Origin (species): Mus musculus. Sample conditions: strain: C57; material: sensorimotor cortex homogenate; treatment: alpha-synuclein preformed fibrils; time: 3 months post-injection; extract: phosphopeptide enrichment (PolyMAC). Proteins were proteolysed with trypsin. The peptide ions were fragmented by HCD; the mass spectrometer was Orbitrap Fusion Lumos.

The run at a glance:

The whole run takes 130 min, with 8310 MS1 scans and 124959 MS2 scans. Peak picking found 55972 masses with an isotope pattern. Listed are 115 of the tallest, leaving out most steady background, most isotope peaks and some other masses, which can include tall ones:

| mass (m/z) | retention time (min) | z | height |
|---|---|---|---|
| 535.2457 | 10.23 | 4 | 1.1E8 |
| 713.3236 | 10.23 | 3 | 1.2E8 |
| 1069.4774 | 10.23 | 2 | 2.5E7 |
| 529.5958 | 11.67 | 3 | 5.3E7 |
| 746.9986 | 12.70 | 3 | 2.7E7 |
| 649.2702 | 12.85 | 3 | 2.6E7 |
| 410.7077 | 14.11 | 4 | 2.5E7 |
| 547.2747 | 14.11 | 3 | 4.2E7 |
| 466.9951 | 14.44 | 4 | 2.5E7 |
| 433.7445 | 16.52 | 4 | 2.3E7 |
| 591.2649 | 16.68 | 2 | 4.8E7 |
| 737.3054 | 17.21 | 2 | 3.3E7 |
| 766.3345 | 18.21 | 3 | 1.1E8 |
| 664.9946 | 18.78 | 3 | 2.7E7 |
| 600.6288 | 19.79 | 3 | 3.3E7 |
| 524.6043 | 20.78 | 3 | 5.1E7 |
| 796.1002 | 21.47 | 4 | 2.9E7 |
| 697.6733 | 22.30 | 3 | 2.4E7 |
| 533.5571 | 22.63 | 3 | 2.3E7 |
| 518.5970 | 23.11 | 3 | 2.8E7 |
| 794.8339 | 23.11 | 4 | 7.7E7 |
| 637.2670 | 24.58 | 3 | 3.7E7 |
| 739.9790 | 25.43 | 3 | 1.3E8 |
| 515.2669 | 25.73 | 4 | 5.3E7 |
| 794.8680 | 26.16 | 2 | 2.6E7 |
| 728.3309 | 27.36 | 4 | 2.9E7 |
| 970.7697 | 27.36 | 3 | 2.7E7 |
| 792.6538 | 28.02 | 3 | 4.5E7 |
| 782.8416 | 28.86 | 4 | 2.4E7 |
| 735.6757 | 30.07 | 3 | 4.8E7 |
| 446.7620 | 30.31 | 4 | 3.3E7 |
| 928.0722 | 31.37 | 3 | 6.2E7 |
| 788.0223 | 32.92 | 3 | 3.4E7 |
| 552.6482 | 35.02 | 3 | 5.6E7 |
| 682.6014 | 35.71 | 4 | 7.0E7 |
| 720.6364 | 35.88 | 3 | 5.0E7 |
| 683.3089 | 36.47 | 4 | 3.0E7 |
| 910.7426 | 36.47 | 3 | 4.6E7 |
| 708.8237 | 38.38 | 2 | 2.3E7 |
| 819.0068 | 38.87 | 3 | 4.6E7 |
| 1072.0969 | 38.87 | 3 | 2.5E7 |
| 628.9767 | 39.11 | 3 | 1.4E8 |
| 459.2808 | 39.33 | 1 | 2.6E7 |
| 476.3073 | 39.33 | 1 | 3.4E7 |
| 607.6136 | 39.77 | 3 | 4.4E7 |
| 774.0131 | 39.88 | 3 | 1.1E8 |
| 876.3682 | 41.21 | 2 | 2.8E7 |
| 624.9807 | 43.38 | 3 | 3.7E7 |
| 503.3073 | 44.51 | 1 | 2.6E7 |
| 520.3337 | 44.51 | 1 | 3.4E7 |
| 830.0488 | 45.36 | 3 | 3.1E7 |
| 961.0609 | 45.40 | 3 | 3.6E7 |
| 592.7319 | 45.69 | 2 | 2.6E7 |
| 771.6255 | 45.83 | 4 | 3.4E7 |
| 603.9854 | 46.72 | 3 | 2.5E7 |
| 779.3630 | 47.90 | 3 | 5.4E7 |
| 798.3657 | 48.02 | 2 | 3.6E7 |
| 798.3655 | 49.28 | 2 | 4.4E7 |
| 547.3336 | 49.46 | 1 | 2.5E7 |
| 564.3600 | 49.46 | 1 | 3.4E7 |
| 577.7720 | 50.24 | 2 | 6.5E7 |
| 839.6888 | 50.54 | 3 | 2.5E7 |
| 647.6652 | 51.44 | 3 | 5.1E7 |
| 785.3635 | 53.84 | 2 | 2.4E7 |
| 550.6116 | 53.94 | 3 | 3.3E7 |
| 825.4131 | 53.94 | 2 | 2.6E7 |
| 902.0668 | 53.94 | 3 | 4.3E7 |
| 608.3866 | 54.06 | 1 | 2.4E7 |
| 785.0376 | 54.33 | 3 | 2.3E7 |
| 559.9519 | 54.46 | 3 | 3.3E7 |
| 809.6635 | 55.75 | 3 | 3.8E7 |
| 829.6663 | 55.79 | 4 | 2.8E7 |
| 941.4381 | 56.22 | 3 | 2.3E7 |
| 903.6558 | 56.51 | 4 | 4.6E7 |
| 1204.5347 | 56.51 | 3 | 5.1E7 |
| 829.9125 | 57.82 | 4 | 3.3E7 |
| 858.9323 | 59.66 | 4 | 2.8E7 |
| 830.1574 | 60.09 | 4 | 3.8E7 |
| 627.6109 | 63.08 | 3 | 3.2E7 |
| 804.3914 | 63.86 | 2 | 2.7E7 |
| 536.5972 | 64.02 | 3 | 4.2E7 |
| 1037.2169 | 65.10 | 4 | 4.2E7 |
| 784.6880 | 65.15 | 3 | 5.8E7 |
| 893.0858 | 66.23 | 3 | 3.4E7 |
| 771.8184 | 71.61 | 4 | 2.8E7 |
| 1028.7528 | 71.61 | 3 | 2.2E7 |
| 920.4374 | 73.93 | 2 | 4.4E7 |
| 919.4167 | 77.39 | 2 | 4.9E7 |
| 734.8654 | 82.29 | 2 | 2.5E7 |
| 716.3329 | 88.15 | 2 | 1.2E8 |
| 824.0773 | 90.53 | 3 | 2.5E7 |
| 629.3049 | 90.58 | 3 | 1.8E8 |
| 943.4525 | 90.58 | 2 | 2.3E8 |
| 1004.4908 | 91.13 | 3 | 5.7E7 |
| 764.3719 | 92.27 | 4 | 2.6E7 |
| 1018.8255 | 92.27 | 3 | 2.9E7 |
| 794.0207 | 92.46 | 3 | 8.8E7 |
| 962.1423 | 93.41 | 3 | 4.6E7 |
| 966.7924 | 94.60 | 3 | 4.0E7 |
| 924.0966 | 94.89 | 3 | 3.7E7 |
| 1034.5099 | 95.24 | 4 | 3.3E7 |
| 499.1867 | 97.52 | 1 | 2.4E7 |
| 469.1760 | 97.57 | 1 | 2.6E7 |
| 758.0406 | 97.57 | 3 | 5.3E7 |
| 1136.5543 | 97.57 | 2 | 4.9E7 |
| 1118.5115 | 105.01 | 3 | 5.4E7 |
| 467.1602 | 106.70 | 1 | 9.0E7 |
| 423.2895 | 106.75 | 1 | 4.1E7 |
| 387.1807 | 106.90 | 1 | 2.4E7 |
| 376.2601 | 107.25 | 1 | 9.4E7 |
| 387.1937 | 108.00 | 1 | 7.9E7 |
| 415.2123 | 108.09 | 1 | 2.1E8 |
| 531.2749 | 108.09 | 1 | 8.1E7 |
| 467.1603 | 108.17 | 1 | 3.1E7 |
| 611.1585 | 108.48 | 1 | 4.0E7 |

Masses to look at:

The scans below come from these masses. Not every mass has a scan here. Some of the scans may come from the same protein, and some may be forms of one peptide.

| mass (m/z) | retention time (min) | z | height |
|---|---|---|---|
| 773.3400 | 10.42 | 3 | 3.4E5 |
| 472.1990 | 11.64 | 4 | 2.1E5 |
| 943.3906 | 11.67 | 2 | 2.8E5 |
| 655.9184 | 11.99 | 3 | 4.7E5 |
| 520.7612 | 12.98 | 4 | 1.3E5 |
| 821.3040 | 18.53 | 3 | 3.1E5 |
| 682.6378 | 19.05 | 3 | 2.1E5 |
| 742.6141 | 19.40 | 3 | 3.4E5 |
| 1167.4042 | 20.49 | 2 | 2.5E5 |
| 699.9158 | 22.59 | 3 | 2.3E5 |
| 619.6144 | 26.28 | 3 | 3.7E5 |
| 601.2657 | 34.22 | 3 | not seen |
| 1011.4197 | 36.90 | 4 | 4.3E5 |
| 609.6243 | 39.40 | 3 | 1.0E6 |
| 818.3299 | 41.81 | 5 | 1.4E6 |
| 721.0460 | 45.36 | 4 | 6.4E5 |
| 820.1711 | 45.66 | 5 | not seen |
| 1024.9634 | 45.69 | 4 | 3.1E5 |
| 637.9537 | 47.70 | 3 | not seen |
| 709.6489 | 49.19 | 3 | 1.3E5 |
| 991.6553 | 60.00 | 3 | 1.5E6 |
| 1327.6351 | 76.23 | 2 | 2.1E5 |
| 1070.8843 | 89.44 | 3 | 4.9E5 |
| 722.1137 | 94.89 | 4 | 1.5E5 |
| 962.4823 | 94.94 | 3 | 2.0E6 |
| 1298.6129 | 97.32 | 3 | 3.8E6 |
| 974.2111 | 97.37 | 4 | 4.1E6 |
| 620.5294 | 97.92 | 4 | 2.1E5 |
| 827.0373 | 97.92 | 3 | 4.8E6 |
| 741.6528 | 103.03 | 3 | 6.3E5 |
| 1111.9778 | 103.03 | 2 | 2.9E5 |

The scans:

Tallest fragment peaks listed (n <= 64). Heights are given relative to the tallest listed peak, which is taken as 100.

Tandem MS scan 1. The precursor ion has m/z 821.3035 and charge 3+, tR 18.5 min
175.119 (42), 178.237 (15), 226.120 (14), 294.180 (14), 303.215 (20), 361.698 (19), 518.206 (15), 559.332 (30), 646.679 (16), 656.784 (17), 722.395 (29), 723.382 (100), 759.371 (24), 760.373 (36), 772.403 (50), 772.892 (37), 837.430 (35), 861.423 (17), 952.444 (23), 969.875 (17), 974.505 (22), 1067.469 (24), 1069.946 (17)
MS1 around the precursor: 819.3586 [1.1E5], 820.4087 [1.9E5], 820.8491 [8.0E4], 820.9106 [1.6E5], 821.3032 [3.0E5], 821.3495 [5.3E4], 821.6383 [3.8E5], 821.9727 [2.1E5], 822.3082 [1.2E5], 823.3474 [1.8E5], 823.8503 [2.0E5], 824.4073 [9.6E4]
Plausible peptides:
- KS[Phospho]LDS[Phospho]DESEDEDDDYQQKR | 35%
- KS[Phospho]LDSDES[Phospho]EDEDDDYQQKR | 30%
- KSLDS[Phospho]DES[Phospho]EDEDDDYQQKR | 25%
These differ only in where the modification sits.
Peak assignments for the first candidate: y1 at 175.119, y2 at 303.215, y4 at 559.332, y5 at 722.395, y5^2+ at 361.698, y6 at 837.430, y7 at 952.444, y8 at 1067.469

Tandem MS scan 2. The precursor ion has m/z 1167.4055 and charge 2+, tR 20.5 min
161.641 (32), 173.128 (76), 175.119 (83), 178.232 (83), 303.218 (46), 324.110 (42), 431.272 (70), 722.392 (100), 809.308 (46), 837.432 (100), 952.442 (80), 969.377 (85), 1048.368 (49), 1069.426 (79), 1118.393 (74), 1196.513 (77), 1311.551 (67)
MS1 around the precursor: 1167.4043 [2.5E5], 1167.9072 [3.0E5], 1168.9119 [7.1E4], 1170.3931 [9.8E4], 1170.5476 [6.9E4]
Plausible peptides:
- S[Phospho]LDS[Phospho]DESEDEDDDYQQKR | 55%
- SLDS[Phospho]DES[Phospho]EDEDDDYQQKR | 20%
- S[Phospho]LDSDES[Phospho]EDEDDDYQQKR | 15%
These differ only in where the modification sits.
Peak assignments for the first candidate: y1 at 175.119, y2 at 303.218, y3 at 431.272, y5 at 722.392, y6 at 837.432, y7 at 952.442, y9 at 1196.513, y10 at 1311.551, precursor-98^2+ at 1118.393

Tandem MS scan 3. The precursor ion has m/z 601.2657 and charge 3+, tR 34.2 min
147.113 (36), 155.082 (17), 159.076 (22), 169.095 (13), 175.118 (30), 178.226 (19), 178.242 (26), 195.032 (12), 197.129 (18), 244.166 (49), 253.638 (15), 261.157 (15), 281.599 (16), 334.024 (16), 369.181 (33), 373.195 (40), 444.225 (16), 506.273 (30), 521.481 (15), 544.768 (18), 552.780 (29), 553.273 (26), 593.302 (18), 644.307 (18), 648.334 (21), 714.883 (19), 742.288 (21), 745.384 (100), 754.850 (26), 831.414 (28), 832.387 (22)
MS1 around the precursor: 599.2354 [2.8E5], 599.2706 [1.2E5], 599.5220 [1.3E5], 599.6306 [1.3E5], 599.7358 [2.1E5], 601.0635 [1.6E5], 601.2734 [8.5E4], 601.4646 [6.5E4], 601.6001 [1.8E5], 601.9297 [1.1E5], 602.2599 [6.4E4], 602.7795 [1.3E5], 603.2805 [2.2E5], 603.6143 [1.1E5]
Plausible peptides: unassigned

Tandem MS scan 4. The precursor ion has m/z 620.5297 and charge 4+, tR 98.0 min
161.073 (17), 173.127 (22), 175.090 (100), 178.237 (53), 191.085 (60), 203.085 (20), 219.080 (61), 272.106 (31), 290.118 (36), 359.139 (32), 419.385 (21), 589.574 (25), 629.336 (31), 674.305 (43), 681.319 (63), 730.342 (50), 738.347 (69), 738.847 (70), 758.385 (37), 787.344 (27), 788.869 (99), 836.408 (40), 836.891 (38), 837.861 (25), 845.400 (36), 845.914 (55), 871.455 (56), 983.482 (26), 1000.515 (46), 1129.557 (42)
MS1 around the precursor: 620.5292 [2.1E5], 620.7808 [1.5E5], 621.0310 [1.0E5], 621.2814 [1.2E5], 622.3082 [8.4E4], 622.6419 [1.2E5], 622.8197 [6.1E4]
Plausible peptides:
- AMSMASILTNTMEELEES[Phospho]RQK | 99%
Peak assignments: y12^2+ at 787.344, y13^2+ at 837.861, b2 at 203.085, b3 at 290.118, y5-98 at 629.336, y6-98 at 758.385, y7-98 at 871.455, y8-98 at 1000.515, y9-98 at 1129.557, y11-98^2+ at 681.319, y12-98^2+ at 738.347, y13-98^2+ at 788.869, y14-98^2+ at 845.400, b3-18 at 272.106, b7-18 at 674.305, a2 at 175.090, internal MS-28 at 191.085, internal MS at 219.080, y12-98^2+ iso1 at 738.847

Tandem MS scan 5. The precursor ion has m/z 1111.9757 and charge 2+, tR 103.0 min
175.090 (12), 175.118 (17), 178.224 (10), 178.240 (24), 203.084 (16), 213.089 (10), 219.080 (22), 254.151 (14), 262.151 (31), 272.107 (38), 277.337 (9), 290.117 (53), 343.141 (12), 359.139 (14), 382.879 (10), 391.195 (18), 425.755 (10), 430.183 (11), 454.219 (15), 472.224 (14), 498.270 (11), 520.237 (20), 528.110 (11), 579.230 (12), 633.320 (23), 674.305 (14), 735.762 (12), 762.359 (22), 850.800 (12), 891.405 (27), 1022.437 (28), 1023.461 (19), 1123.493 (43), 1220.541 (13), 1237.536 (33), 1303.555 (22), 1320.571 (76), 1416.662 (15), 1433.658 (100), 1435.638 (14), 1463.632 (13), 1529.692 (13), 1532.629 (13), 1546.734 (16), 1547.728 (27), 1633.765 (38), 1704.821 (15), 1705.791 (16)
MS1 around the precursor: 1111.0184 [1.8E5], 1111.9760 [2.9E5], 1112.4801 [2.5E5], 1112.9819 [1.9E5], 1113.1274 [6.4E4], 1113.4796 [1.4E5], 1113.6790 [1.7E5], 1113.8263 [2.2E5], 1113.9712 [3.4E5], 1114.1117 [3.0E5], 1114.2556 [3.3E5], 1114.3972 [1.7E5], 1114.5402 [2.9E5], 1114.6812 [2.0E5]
Plausible peptides:
- AMSMASILT[Phospho]NTMEELEESR | 99%
Peak assignments: y1 at 175.118, y2 at 262.151, y3 at 391.195, y4 at 520.237, y5 at 633.320, y6 at 762.359, y7 at 891.405, y8 at 1022.437, y9 at 1123.493, y10 at 1237.536, b2 at 203.084, b3 at 290.117, b6 at 579.230, y11-98 at 1320.571, y12-98 at 1433.658, y13-98 at 1546.734, y14-98 at 1633.765, y15-98 at 1704.821, b3-18 at 272.107, b7-18 at 674.305, a2 at 175.090, internal MS at 219.080, y13-98 iso1 at 1547.728

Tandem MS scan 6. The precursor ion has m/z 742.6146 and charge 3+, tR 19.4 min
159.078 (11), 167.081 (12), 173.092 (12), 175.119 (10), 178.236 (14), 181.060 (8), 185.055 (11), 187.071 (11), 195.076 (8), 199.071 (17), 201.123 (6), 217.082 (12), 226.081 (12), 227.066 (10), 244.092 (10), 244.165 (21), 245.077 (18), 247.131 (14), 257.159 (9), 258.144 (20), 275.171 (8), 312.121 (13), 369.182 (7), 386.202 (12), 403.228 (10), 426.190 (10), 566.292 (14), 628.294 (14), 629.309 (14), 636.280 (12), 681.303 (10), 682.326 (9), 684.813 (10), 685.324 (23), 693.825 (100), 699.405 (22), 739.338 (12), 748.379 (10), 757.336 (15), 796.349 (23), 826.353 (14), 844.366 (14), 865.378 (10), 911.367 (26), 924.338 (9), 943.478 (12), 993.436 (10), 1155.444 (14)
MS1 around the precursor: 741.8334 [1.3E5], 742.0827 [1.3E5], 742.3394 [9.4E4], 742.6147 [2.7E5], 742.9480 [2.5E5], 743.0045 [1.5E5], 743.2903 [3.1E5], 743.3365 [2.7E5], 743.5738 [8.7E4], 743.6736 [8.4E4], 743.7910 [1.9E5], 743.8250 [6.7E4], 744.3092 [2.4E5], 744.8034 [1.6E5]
Plausible peptides:
- KSLDS[Phospho]DESEDEDDDYQQK | 55%
- KS[Phospho]LDSDESEDEDDDYQQK | 40%
These differ only in where the modification sits.
Peak assignments for the first candidate: y2 at 275.171, y3 at 403.228, y4 at 566.292, y6 at 796.349, y7 at 911.367, y9 at 1155.444, y2-18 at 257.159, y2-17 at 258.144, y3-17 at 386.202, b6-98 at 628.294, b7-98 at 757.336, b8-98 at 844.366, b8-18 at 924.338

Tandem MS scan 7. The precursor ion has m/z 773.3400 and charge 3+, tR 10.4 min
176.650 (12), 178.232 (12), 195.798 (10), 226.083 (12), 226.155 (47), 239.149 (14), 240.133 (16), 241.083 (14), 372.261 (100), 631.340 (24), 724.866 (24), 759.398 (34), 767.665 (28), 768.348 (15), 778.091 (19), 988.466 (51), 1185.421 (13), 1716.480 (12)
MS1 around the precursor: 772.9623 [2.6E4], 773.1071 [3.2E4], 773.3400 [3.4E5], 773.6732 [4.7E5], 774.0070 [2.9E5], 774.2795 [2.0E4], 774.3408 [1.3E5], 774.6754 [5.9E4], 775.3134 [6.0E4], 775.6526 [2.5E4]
Plausible peptides:
- QKANEEDEQEEGGDGASGDPKK | 60%
Peak assignments: y3 at 372.261, y6 at 631.340, y8 at 759.398, y11 at 988.466, b2-18 at 239.149, b2-17 at 240.133, precursor-17^3+ at 767.665, internal PK at 226.155

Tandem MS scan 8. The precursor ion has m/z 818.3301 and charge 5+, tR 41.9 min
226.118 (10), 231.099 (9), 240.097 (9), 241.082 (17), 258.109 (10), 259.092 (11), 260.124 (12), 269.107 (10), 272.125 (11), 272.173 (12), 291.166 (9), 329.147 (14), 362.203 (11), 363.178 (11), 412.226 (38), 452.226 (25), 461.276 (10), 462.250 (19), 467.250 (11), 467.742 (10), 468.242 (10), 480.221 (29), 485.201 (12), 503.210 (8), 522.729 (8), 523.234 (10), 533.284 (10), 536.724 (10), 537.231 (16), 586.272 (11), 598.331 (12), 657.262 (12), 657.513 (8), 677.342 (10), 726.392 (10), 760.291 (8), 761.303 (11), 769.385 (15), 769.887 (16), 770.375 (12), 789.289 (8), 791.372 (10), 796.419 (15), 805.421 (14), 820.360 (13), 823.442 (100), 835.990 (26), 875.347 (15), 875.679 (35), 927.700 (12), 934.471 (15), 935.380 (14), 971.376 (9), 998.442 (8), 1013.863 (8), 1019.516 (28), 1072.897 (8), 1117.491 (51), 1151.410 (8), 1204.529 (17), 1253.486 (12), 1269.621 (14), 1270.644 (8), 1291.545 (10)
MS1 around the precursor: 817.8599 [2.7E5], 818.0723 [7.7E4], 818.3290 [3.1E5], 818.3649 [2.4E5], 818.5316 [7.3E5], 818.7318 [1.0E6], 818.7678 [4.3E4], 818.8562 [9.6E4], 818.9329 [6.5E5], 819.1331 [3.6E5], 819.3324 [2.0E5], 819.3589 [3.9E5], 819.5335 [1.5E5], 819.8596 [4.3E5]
Plausible peptides:
- AAEAHPQDDHVEEEC[Carbamidomethyl]FHDC[Carbamidomethyl]SAS[Phospho]FEEEQPGAHVAGSK | 45%
- AAEAHPQDDHVEEEC[Carbamidomethyl]FHDC[Carbamidomethyl]S[Phospho]ASFEEEQPGAHVAGSK | 45%
These differ only in where the modification sits.
Peak assignments for the first candidate: y3 at 291.166, y4 at 362.203, y5 at 461.276, y6 at 598.331, y8 at 726.392, y9 at 823.442, y9^2+ at 412.226, b3 at 272.125, b5 at 480.221, b8 at 820.360, b9 at 935.380, b10^2+ at 536.724, y10-17 at 934.471, y10-18^2+ at 467.250, y10-17^2+ at 467.742, a5 at 452.226, internal PGA at 226.118, internal HPQ at 363.178, internal PGAHVA at 533.284, y10-17^2+ iso1 at 468.242

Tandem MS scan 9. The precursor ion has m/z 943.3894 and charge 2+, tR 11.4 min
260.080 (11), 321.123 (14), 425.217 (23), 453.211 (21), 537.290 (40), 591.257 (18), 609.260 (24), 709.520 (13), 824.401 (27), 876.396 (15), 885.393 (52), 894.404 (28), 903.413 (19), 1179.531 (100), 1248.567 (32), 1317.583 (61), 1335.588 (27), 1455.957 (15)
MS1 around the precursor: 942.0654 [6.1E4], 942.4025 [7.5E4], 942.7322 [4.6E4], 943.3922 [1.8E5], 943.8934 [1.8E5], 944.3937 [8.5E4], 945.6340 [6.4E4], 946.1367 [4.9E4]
Plausible peptides:
- VSEHSS[Phospho]PEEEASPHQR | 90%
Peak assignments: y4 at 537.290, y7 at 824.401, y10 at 1179.531, b4 at 453.211, y11-98 at 1248.567, y12-98 at 1335.588, b6-98 at 609.260, a4 at 425.217, precursor-98^2+ at 894.404

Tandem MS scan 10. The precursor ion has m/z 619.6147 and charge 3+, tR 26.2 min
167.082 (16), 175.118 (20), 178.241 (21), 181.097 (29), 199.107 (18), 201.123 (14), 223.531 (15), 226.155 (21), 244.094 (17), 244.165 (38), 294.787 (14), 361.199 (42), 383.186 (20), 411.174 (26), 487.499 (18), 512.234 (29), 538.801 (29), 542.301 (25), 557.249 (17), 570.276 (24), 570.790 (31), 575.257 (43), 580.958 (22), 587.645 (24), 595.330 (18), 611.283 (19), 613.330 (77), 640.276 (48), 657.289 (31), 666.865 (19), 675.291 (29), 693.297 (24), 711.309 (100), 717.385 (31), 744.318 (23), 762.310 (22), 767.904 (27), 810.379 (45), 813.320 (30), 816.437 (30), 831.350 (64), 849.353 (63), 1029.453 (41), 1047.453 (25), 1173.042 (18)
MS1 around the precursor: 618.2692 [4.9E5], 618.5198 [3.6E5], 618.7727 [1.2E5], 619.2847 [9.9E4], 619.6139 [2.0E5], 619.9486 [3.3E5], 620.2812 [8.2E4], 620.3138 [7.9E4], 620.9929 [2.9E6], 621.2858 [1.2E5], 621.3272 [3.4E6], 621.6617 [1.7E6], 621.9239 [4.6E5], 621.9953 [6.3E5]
Plausible peptides:
- AAMHTYSSPTVATQS[Phospho]PK | 99%
Peak assignments: y2 at 244.165, y5 at 640.276, y6 at 711.309, y7 at 810.379, b4 at 411.174, b5 at 512.234, b6 at 675.291, b7 at 762.310, b8 at 849.353, b10 at 1047.453, y2-18 at 226.155, y5-98 at 542.301, y6-98 at 613.330, y6-18 at 693.297, b6-18 at 657.289, b7-18 at 744.318, b8-18 at 831.350, b10-18 at 1029.453, a4 at 383.186, internal PT-18 at 181.097, internal PT at 199.107, internal TV at 201.123

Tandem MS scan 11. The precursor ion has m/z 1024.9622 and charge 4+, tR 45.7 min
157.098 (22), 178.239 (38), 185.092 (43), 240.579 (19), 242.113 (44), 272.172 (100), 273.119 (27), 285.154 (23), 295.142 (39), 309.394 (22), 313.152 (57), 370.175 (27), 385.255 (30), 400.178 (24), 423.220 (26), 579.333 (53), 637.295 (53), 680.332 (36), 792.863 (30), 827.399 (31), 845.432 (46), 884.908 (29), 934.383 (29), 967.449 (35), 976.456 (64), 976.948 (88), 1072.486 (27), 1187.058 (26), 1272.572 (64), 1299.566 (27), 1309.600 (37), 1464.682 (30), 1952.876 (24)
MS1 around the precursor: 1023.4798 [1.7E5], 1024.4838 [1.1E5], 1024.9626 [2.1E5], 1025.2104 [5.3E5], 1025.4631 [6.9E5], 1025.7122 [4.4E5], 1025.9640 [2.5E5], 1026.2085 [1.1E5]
Plausible peptides:
- SPGASGQLEASSPSQGSVEYKPS[Phospho]PSPVDAGDSDHEGHIPR | 35%
- SPGASGQLEASSPSQGSVEYKPSPS[Phospho]PVDAGDSDHEGHIPR | 30%
- SPGASGQLEASSPSQGSVEYKPSPSPVDAGDS[Phospho]DHEGHIPR | 20%
These differ only in where the modification sits.
Peak assignments for the first candidate: y2 at 272.172, y3 at 385.255, y5 at 579.333, y7 at 845.432, y7^2+ at 423.220, b2 at 185.092, b3 at 242.113, b4 at 313.152, b5 at 400.178, b9 at 827.399, b12 at 1072.486, y12-18 at 1272.572, y15-17^2+ at 792.863, y17-17^2+ at 884.908, y19-98^2+ at 976.456, b4-18 at 295.142, b8-18 at 680.332, b11-18 at 967.449, b39-18^2+ at 1952.876, a2 at 157.098, a4 at 285.154, internal SGQ at 273.119, internal PSQG at 370.175

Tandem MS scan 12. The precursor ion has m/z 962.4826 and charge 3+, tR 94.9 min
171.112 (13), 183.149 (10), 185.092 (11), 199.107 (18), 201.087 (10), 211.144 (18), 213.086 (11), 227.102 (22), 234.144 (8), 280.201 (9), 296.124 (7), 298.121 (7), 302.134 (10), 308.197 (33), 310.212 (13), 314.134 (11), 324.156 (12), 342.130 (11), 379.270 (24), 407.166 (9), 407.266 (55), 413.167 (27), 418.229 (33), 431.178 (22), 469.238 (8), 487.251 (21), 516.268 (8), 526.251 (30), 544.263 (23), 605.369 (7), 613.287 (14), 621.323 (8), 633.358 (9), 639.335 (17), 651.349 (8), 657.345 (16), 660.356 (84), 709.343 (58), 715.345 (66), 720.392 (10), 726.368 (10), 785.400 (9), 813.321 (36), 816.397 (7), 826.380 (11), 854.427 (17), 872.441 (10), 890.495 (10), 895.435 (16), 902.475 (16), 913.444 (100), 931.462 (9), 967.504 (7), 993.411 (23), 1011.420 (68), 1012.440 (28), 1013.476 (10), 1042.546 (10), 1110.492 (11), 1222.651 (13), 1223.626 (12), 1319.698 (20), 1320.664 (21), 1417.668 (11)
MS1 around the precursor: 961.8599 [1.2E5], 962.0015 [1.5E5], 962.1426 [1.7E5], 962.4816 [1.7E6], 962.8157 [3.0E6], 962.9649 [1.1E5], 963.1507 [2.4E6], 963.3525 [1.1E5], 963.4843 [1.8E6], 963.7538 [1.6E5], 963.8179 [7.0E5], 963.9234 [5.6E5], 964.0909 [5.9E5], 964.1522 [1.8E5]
Plausible peptides:
- ETEALLQSIGISPEPPLVPTPMS[Phospho]PSSK | 99%
Peak assignments: y2 at 234.144, y4 at 418.229, y7 at 813.321, y7^2+ at 407.166, y9 at 1011.420, y10 at 1110.492, y13 at 1417.668, y13^2+ at 709.343, b4 at 431.178, b5 at 544.263, b6 at 657.345, b7 at 785.400, b8 at 872.441, b10 at 1042.546, y5-98 at 487.251, y7-98 at 715.345, y8-98 at 816.397, y9-98 at 913.444, y9-18 at 993.411, y12-98 at 1222.651, y13-98 at 1319.698, y13-98^2+ at 660.356, b2-18 at 213.086, b3-18 at 342.130, b4-18 at 413.167, b5-18 at 526.251, b6-18 at 639.335, b8-18 at 854.427, b9-18 at 967.504, a5 at 516.268, internal IG at 171.112, internal PL-28 at 183.149, internal SP at 185.092, internal PT at 199.107, internal EA at 201.087, internal PL at 211.144, internal PE at 227.102, internal SPE-18 at 296.124, internal TEA at 302.134, internal PPL at 308.197, internal PLV at 310.212, internal SPE at 314.134, internal PEP at 324.156, internal PPLV at 407.266, internal PPLVPT at 605.369, internal PEPPLV at 633.358

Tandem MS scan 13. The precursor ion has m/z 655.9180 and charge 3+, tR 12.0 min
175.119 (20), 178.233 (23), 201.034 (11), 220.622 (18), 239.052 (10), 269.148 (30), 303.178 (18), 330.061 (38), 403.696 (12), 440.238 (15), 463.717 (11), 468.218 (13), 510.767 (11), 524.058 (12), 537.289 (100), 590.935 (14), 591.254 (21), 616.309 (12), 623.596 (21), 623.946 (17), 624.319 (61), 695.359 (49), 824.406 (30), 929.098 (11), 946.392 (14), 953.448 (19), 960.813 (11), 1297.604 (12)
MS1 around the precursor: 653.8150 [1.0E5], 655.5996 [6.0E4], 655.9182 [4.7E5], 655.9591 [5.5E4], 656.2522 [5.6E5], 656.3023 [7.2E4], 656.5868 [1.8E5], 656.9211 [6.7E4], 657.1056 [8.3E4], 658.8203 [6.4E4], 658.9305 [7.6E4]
Plausible peptides:
- VSEHS[Phospho]S[Phospho]PEEEASPHQR | 55%
- VS[Phospho]EHSS[Phospho]PEEEASPHQR | 30%
- VS[Phospho]EHS[Phospho]SPEEEASPHQR | 10%
These differ only in where the modification sits.
Peak assignments for the first candidate: y1 at 175.119, y2 at 303.178, y3 at 440.238, y3^2+ at 220.622, y4 at 537.289, y4^2+ at 269.148, y5 at 624.319, y6 at 695.359, y7 at 824.406, y8 at 953.448, y7-18^2+ at 403.696, y8-18^2+ at 468.218

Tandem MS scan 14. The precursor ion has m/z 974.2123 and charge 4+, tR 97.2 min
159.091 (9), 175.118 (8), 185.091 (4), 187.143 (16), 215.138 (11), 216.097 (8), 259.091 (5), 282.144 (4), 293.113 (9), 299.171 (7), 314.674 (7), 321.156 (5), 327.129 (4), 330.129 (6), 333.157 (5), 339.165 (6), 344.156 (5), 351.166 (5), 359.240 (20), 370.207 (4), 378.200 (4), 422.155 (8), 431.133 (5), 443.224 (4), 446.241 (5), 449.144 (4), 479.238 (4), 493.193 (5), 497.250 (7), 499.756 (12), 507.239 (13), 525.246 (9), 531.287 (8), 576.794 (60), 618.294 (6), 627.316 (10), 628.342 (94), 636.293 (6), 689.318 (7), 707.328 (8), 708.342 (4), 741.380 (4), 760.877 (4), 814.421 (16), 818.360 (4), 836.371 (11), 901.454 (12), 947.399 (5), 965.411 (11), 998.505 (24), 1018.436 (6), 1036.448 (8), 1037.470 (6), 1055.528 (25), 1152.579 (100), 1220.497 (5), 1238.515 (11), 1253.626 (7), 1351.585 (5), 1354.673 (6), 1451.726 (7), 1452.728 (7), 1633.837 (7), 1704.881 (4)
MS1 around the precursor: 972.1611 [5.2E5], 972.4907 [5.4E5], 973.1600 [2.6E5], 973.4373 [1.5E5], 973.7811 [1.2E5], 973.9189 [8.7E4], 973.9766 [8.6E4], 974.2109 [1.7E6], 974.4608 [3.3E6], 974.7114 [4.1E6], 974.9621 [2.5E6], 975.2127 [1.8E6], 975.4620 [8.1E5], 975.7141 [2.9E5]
Plausible peptides:
- TLYEEAEEASDISQQVANLAIS[Phospho]PTTPGPSWPGDALR | 95%
Peak assignments: y1 at 175.118, y3 at 359.240, y5 at 531.287, y6 at 628.342, y6^2+ at 314.674, y7 at 814.421, y8 at 901.454, y9 at 998.505, y9^2+ at 499.756, y10 at 1055.528, y11 at 1152.579, y11^2+ at 576.794, y12 at 1253.626, y12^2+ at 627.316, y13 at 1354.673, y14 at 1451.726, b2 at 215.138, b3 at 378.200, b5 at 636.293, b6 at 707.328, b7 at 836.371, b8 at 965.411, b9 at 1036.448, b11 at 1238.515, b12 at 1351.585, y15-98^2+ at 760.877, y16-98 at 1633.837, y17-98 at 1704.881, b6-18 at 689.318, b7-18 at 818.360, b8-18 at 947.399, b9-18 at 1018.436, b11-18 at 1220.497, a2 at 187.143, internal PS at 185.091, internal SQ at 216.097, internal EE at 259.091, internal YE at 293.113, internal QVA at 299.171, internal EEA at 330.129, internal PGPS at 339.165, internal SQQ at 344.156, internal ANLA at 370.207, internal YEE at 422.155, internal SQQV at 443.224, internal YEEA at 493.193, internal PGPSW at 525.246, imm W at 159.091, y14 iso1 at 1452.728

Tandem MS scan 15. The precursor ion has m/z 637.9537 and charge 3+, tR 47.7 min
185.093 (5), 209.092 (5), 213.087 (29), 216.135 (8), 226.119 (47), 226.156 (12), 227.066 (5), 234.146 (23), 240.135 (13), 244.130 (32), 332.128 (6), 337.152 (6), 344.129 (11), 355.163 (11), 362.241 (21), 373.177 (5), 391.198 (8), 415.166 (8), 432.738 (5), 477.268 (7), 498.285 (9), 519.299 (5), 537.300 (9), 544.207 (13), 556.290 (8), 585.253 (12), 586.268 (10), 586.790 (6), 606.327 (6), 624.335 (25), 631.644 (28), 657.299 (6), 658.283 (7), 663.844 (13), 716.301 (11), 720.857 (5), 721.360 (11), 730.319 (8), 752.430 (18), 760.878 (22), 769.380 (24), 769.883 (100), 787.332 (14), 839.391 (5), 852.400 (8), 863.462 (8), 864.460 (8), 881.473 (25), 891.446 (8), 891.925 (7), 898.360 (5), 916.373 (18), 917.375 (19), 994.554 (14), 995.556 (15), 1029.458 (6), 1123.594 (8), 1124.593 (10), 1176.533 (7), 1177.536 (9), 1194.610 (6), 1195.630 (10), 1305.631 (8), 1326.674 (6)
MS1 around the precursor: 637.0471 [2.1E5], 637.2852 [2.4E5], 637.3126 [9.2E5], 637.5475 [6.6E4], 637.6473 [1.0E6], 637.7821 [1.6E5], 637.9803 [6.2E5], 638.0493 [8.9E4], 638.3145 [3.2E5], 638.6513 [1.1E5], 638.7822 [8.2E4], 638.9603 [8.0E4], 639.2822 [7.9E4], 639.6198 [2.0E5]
Plausible peptides:
- QPS[Phospho]DVKGDDVQKSDSAR | 55%
- PC[Carbamidomethyl]VDNQDGSSSEGVFVSK | 10%
The evidence is split between these peptides.
Peak assignments for the first candidate: y11 at 1177.536, y12 at 1305.631, b2 at 226.119, b2-17 at 209.092

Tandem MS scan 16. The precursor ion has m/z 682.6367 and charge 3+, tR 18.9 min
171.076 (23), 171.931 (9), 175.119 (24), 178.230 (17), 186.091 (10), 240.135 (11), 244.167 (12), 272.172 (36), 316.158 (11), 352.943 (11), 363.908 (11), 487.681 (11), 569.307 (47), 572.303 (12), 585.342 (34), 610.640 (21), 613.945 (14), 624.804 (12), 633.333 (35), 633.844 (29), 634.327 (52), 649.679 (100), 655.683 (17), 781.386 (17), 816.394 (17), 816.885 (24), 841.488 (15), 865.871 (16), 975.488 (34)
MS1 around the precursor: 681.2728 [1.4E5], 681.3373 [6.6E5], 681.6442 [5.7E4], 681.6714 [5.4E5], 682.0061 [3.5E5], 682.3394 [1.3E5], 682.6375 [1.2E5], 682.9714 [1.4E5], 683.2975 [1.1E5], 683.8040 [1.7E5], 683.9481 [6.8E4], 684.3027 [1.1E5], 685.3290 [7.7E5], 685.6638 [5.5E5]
Plausible peptides:
- STQSGSERAS[Phospho]PPPDAPEPR | 60%
- STQS[Phospho]GSERASPPPDAPEPR | 15%
- STQSGS[Phospho]ERASPPPDAPEPR | 10%
These differ only in where the modification sits.
Peak assignments for the first candidate: y1 at 175.119, y2 at 272.172, y5 at 569.307, y7 at 781.386, y9 at 975.488, y16-98^2+ at 816.394, b2-18 at 171.076

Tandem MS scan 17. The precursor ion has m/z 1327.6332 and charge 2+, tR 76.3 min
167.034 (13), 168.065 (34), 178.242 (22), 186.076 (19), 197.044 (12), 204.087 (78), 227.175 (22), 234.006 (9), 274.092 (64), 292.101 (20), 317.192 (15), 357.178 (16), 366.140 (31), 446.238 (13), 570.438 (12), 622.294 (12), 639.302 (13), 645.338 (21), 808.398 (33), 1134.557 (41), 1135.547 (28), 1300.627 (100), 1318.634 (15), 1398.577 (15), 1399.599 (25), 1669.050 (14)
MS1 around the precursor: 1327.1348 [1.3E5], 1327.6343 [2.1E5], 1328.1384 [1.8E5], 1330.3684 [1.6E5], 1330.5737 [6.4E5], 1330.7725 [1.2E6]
Plausible peptides:
- ILLENLGEASSQPS[Phospho]PTQYAQEAAR with an M+1 precursor | 85%
Peak assignments: y3 at 317.192, y4 at 446.238, y6 at 645.338, y7 at 808.398, y10 at 1134.557, y12 at 1398.577, b2 at 227.175, y12-98 at 1300.627, precursor-17^2+ at 1318.634, internal LEN at 357.178

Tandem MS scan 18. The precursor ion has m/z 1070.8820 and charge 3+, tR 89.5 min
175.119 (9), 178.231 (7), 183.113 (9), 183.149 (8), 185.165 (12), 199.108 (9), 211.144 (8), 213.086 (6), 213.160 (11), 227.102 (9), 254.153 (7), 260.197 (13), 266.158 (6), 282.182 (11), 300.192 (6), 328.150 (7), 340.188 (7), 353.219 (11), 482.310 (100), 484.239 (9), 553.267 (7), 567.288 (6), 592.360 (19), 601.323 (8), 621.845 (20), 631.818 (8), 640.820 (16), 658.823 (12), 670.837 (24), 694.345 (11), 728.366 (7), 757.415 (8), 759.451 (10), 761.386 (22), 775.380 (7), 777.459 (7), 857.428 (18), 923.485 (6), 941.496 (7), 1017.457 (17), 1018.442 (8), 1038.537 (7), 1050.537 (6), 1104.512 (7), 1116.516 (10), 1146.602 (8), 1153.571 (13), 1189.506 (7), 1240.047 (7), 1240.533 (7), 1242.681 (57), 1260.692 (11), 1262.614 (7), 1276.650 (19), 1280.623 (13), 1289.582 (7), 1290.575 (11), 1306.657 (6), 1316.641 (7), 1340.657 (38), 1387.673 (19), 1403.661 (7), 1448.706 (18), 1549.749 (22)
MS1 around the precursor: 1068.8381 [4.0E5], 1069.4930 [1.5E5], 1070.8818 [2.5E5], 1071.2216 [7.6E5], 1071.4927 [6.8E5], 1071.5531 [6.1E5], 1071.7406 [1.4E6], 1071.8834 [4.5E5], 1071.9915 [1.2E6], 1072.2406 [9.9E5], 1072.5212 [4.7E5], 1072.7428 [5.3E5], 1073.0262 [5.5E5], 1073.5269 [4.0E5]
Plausible peptides:
- VISAPVSDATPDYAVVTALPPTSTPPT[Phospho]PPLR | 55%
- VISAPVSDATPDYAVVTALPPTST[Phospho]PPTPPLR | 20%
- VISAPVSDATPDYAVVTALPPTS[Phospho]TPPTPPLR | 10%
These differ only in where the modification sits.
Peak assignments for the first candidate: y1 at 175.119, y4 at 482.310, y7 at 857.428, y12 at 1340.657, y12^2+ at 670.837, b2 at 213.160, b3 at 300.192, b10 at 941.496, b11 at 1038.537, b12 at 1153.571, b13 at 1316.641, b14 at 1387.673, y7-98 at 759.451, y12-98 at 1242.681, y12-98^2+ at 621.845, b3-18 at 282.182, b4-18 at 353.219, b10-18 at 923.485, a2 at 185.165, internal LP-28 at 183.149, internal TP at 199.108, internal LP at 211.144, internal PD at 213.086, internal PPTST at 484.239

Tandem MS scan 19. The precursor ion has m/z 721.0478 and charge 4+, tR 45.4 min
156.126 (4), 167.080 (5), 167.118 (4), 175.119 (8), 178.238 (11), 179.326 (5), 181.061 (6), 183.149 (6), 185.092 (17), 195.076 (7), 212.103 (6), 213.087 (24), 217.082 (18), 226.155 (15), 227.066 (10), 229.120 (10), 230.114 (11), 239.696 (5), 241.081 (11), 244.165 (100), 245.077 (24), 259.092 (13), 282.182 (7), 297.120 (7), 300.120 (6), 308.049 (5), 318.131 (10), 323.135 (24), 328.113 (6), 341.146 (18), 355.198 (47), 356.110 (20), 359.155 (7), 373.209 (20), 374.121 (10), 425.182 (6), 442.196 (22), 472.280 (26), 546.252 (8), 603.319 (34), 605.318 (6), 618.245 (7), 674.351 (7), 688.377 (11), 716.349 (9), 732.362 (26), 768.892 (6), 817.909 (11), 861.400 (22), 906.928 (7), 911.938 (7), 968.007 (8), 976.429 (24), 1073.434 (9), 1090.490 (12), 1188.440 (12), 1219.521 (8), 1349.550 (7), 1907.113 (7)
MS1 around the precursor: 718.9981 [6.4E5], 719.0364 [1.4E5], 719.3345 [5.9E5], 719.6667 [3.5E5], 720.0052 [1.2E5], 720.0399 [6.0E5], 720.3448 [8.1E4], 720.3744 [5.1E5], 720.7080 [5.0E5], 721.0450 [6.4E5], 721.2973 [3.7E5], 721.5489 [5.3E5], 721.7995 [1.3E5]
Plausible peptides:
- ETQT[Phospho]PLATHQSEEDEEDEEMVEPK | 35%
- ETQTPLATHQS[Phospho]EEDEEDEEMVEPK | 30%
- ETQTPLAT[Phospho]HQSEEDEEDEEMVEPK | 15%
- ET[Phospho]QTPLATHQSEEDEEDEEMVEPK | 5%
These differ only in where the modification sits.
Peak assignments for the first candidate: y2 at 244.165, y3 at 373.209, y4 at 472.280, y5 at 603.319, y6 at 732.362, y7 at 861.400, y8 at 976.429, y11 at 1349.550, b3 at 359.155, y2-18 at 226.155, y3-18 at 355.198, b2-18 at 213.087, b3-18 at 341.146, b4-98 at 442.196, internal TQ-18 at 212.103, internal SE at 217.082, internal ED-18 at 227.066, internal VE at 229.120, internal TQ at 230.114, internal EE-18 at 241.081, internal ED at 245.077, internal EE at 259.092, internal PLA at 282.182, internal EED-18 at 356.110, internal EED at 374.121

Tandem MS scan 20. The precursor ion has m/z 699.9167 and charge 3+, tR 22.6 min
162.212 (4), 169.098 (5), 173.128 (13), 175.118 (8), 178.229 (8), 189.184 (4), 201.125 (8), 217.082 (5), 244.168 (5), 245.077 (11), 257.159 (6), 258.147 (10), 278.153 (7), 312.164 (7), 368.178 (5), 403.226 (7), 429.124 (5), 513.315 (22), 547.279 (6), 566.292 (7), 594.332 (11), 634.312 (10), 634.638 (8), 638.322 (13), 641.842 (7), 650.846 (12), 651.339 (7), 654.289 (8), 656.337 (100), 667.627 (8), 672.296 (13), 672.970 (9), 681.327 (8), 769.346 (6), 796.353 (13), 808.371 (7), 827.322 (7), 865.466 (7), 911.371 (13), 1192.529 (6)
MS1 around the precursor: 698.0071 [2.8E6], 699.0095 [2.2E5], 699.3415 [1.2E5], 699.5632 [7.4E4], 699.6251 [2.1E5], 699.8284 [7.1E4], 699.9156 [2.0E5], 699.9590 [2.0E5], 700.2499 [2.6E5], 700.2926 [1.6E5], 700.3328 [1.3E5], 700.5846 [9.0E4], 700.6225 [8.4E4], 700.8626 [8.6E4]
Plausible peptides:
- SLDSDES[Phospho]EDEDDDYQQK | 50%
- SLDS[Phospho]DESEDEDDDYQQK | 35%
These differ only in where the modification sits.
Peak assignments for the first candidate: y3 at 403.226, y4 at 566.292, y5 at 681.327, y6 at 796.353, y7 at 911.371, b2 at 201.125, y2-18 at 257.159, y2-17 at 258.147, a2 at 173.128

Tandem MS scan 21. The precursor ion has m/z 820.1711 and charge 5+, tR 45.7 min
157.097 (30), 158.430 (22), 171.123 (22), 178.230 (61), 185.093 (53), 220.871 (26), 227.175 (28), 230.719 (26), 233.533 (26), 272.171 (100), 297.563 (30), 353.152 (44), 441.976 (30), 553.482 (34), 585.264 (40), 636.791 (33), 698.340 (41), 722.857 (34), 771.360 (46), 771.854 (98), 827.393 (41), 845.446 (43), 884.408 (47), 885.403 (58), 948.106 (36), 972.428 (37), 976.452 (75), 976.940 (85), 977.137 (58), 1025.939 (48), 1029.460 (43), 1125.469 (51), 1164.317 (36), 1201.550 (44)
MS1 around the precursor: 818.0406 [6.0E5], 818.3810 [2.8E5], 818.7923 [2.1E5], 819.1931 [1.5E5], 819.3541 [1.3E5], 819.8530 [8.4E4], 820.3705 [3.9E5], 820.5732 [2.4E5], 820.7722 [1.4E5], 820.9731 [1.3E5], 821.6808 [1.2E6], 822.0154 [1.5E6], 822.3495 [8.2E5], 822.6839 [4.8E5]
Plausible peptides:
- SPGASGQLEASSPSQGSVEYKPSPSPVDAGDS[Phospho]DHEGHIPR | 80%
- SPGASGQLEASSPSQGSVEYKPSPS[Phospho]PVDAGDSDHEGHIPR | 10%
These differ only in where the modification sits.
Peak assignments for the first candidate: y2 at 272.171, y7 at 845.446, b2 at 185.093, b7 at 585.264, b8 at 698.340, b9 at 827.393, y11-98 at 1201.550, y12-98^2+ at 636.791, y17-98^2+ at 884.408, y19-98^2+ at 976.452, a2 at 157.097

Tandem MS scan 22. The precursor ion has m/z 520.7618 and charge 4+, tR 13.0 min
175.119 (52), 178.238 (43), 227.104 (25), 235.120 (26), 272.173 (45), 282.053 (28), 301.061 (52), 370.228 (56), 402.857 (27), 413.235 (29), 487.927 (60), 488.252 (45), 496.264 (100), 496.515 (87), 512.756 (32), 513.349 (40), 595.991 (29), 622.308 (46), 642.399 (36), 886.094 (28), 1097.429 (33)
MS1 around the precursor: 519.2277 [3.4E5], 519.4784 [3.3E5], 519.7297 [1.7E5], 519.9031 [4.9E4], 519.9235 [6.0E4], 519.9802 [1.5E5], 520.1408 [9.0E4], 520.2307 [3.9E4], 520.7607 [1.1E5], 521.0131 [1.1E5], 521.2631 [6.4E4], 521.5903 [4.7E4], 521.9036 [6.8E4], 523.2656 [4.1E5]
Plausible peptides:
- LRQQSSSSKGDS[Phospho]PELKPR | 45%
- LRQQSSSS[Phospho]KGDSPELKPR | 15%
- LRQQSS[Phospho]SSKGDSPELKPR | 10%
- LRQQSSS[Phospho]SKGDSPELKPR | 10%
These differ only in where the modification sits.
Peak assignments for the first candidate: y1 at 175.119, y2 at 272.173, y4 at 513.349, y5 at 642.399, y6^2+ at 370.228, b12-98^2+ at 622.308, precursor-98^4+ at 496.264, internal PE at 227.104, precursor-98^4+ iso1 at 496.515

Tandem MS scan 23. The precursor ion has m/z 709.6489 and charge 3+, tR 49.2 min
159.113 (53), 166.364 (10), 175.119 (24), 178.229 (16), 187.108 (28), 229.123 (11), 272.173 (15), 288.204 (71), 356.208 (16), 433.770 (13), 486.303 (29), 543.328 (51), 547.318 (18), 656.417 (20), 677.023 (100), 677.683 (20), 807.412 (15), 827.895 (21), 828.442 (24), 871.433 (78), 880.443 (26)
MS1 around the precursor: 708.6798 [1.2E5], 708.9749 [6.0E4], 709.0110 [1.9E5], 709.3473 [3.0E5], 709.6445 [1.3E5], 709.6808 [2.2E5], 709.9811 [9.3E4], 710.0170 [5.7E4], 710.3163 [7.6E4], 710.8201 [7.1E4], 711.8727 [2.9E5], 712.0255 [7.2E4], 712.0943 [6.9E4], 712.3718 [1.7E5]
Plausible peptides:
- SVSTPSDAGSQDS[Phospho]GDLGPLTR | 60%
- SVSTPSDAGS[Phospho]QDSGDLGPLTR | 10%
- SVST[Phospho]PSDAGSQDSGDLGPLTR | 10%
- SVSTPS[Phospho]DAGSQDSGDLGPLTR | 5%
These differ only in where the modification sits.
Peak assignments for the first candidate: y1 at 175.119, y4 at 486.303, y5 at 543.328, y6 at 656.417, y8 at 828.442, b2 at 187.108, y17-98^2+ at 827.895, a2 at 159.113

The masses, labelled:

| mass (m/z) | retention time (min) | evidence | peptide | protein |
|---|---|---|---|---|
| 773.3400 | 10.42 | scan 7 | QKANEEDEQEEGGDGASGDPKK (uncertain) | Pdap1, if the peptide is right |
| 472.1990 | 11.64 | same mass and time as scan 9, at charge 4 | VSEHSS[Phospho]PEEEASPHQR | Ppp1r1b |
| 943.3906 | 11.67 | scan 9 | VSEHSS[Phospho]PEEEASPHQR | Ppp1r1b |
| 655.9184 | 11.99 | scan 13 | VSEHS[Phospho]S[Phospho]PEEEASPHQR (site uncertain) | Ppp1r1b |
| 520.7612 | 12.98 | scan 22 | LRQQSSSSKGDS[Phospho]PELKPR (only a guess) | Dab2ip, if the peptide is right |
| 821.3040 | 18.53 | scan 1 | KS[Phospho]LDS[Phospho]DESEDEDDDYQQKR (site uncertain) | Pdap1 |
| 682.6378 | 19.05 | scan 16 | STQSGSERAS[Phospho]PPPDAPEPR (site uncertain) | Mapk4 |
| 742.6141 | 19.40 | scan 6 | KSLDS[Phospho]DESEDEDDDYQQK (site uncertain) | Pdap1 |
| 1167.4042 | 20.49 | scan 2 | S[Phospho]LDS[Phospho]DESEDEDDDYQQKR (site uncertain) | Pdap1 |
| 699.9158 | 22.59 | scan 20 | SLDSDES[Phospho]EDEDDDYQQK (site uncertain) | Pdap1 |
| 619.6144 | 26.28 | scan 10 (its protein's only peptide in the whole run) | AAMHTYSSPTVATQS[Phospho]PK | Ddx20 (rests on one peptide) |
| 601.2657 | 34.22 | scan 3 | unlabelled | - |
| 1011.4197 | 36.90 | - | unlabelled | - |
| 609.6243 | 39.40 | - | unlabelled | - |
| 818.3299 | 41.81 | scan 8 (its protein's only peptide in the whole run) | AAEAHPQDDHVEEEC[Carbamidomethyl]FHDC[Carbamidomethyl]SAS[Phospho]FEEEQPGAHVAGSK (site uncertain) | Ttc1 (rests on one peptide) |
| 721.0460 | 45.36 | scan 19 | ETQT[Phospho]PLATHQSEEDEEDEEMVEPK (site uncertain) | Dync1i1 |
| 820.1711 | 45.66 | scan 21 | SPGASGQLEASSPSQGSVEYKPSPSPVDAGDS[Phospho]DHEGHIPR (site uncertain) | Kndc1 |
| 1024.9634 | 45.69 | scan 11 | SPGASGQLEASSPSQGSVEYKPS[Phospho]PSPVDAGDSDHEGHIPR (site uncertain) | Kndc1 |
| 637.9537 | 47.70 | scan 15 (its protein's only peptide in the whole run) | QPS[Phospho]DVKGDDVQKSDSAR (uncertain) | Kdm4d, if the peptide is right (rests on one peptide) |
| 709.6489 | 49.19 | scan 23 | SVSTPSDAGSQDS[Phospho]GDLGPLTR (site uncertain) | Dync1i1 |
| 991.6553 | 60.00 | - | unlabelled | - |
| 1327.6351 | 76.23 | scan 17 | ILLENLGEASSQPS[Phospho]PTQYAQEAAR with an M+1 precursor | Vps13c |
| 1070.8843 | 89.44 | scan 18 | VISAPVSDATPDYAVVTALPPTSTPPT[Phospho]PPLR (site uncertain) | Enah |
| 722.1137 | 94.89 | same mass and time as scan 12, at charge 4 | ETEALLQSIGISPEPPLVPTPMS[Phospho]PSSK | Dync1i1 |
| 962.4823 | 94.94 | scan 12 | ETEALLQSIGISPEPPLVPTPMS[Phospho]PSSK | Dync1i1 |
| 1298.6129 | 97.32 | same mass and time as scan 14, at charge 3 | TLYEEAEEASDISQQVANLAIS[Phospho]PTTPGPSWPGDALR | Ncdn |
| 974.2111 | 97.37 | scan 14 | TLYEEAEEASDISQQVANLAIS[Phospho]PTTPGPSWPGDALR | Ncdn |
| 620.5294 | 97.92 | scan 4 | AMSMASILTNTMEELEES[Phospho]RQK | Scn2a |
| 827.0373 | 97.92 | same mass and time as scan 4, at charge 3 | AMSMASILTNTMEELEES[Phospho]RQK | Scn2a |
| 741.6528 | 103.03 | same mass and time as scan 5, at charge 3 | AMSMASILT[Phospho]NTMEELEESR | Scn2a |
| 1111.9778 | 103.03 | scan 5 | AMSMASILT[Phospho]NTMEELEESR | Scn2a |

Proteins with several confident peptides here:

- Scans 1, 2, 6 and 20: 4 peptides of 28 kDa heat- and acid-stable phosphoprotein (Pdap1, Q3UHX2). These scans cover residues 56-74 of its 181 residues. Scan 7 may belong here too.
- Scans 4 and 5: 2 peptides of Sodium channel protein type 2 subunit alpha (Scn2a, B1AWN6). These scans cover residues 705-725 of its 2006 residues.
- Scans 12, 19 and 23: 3 peptides of Cytoplasmic dynein 1 intermediate chain 1 (Dync1i1, O88485). These scans cover residues 58-105 and 152-175 of its 628 residues.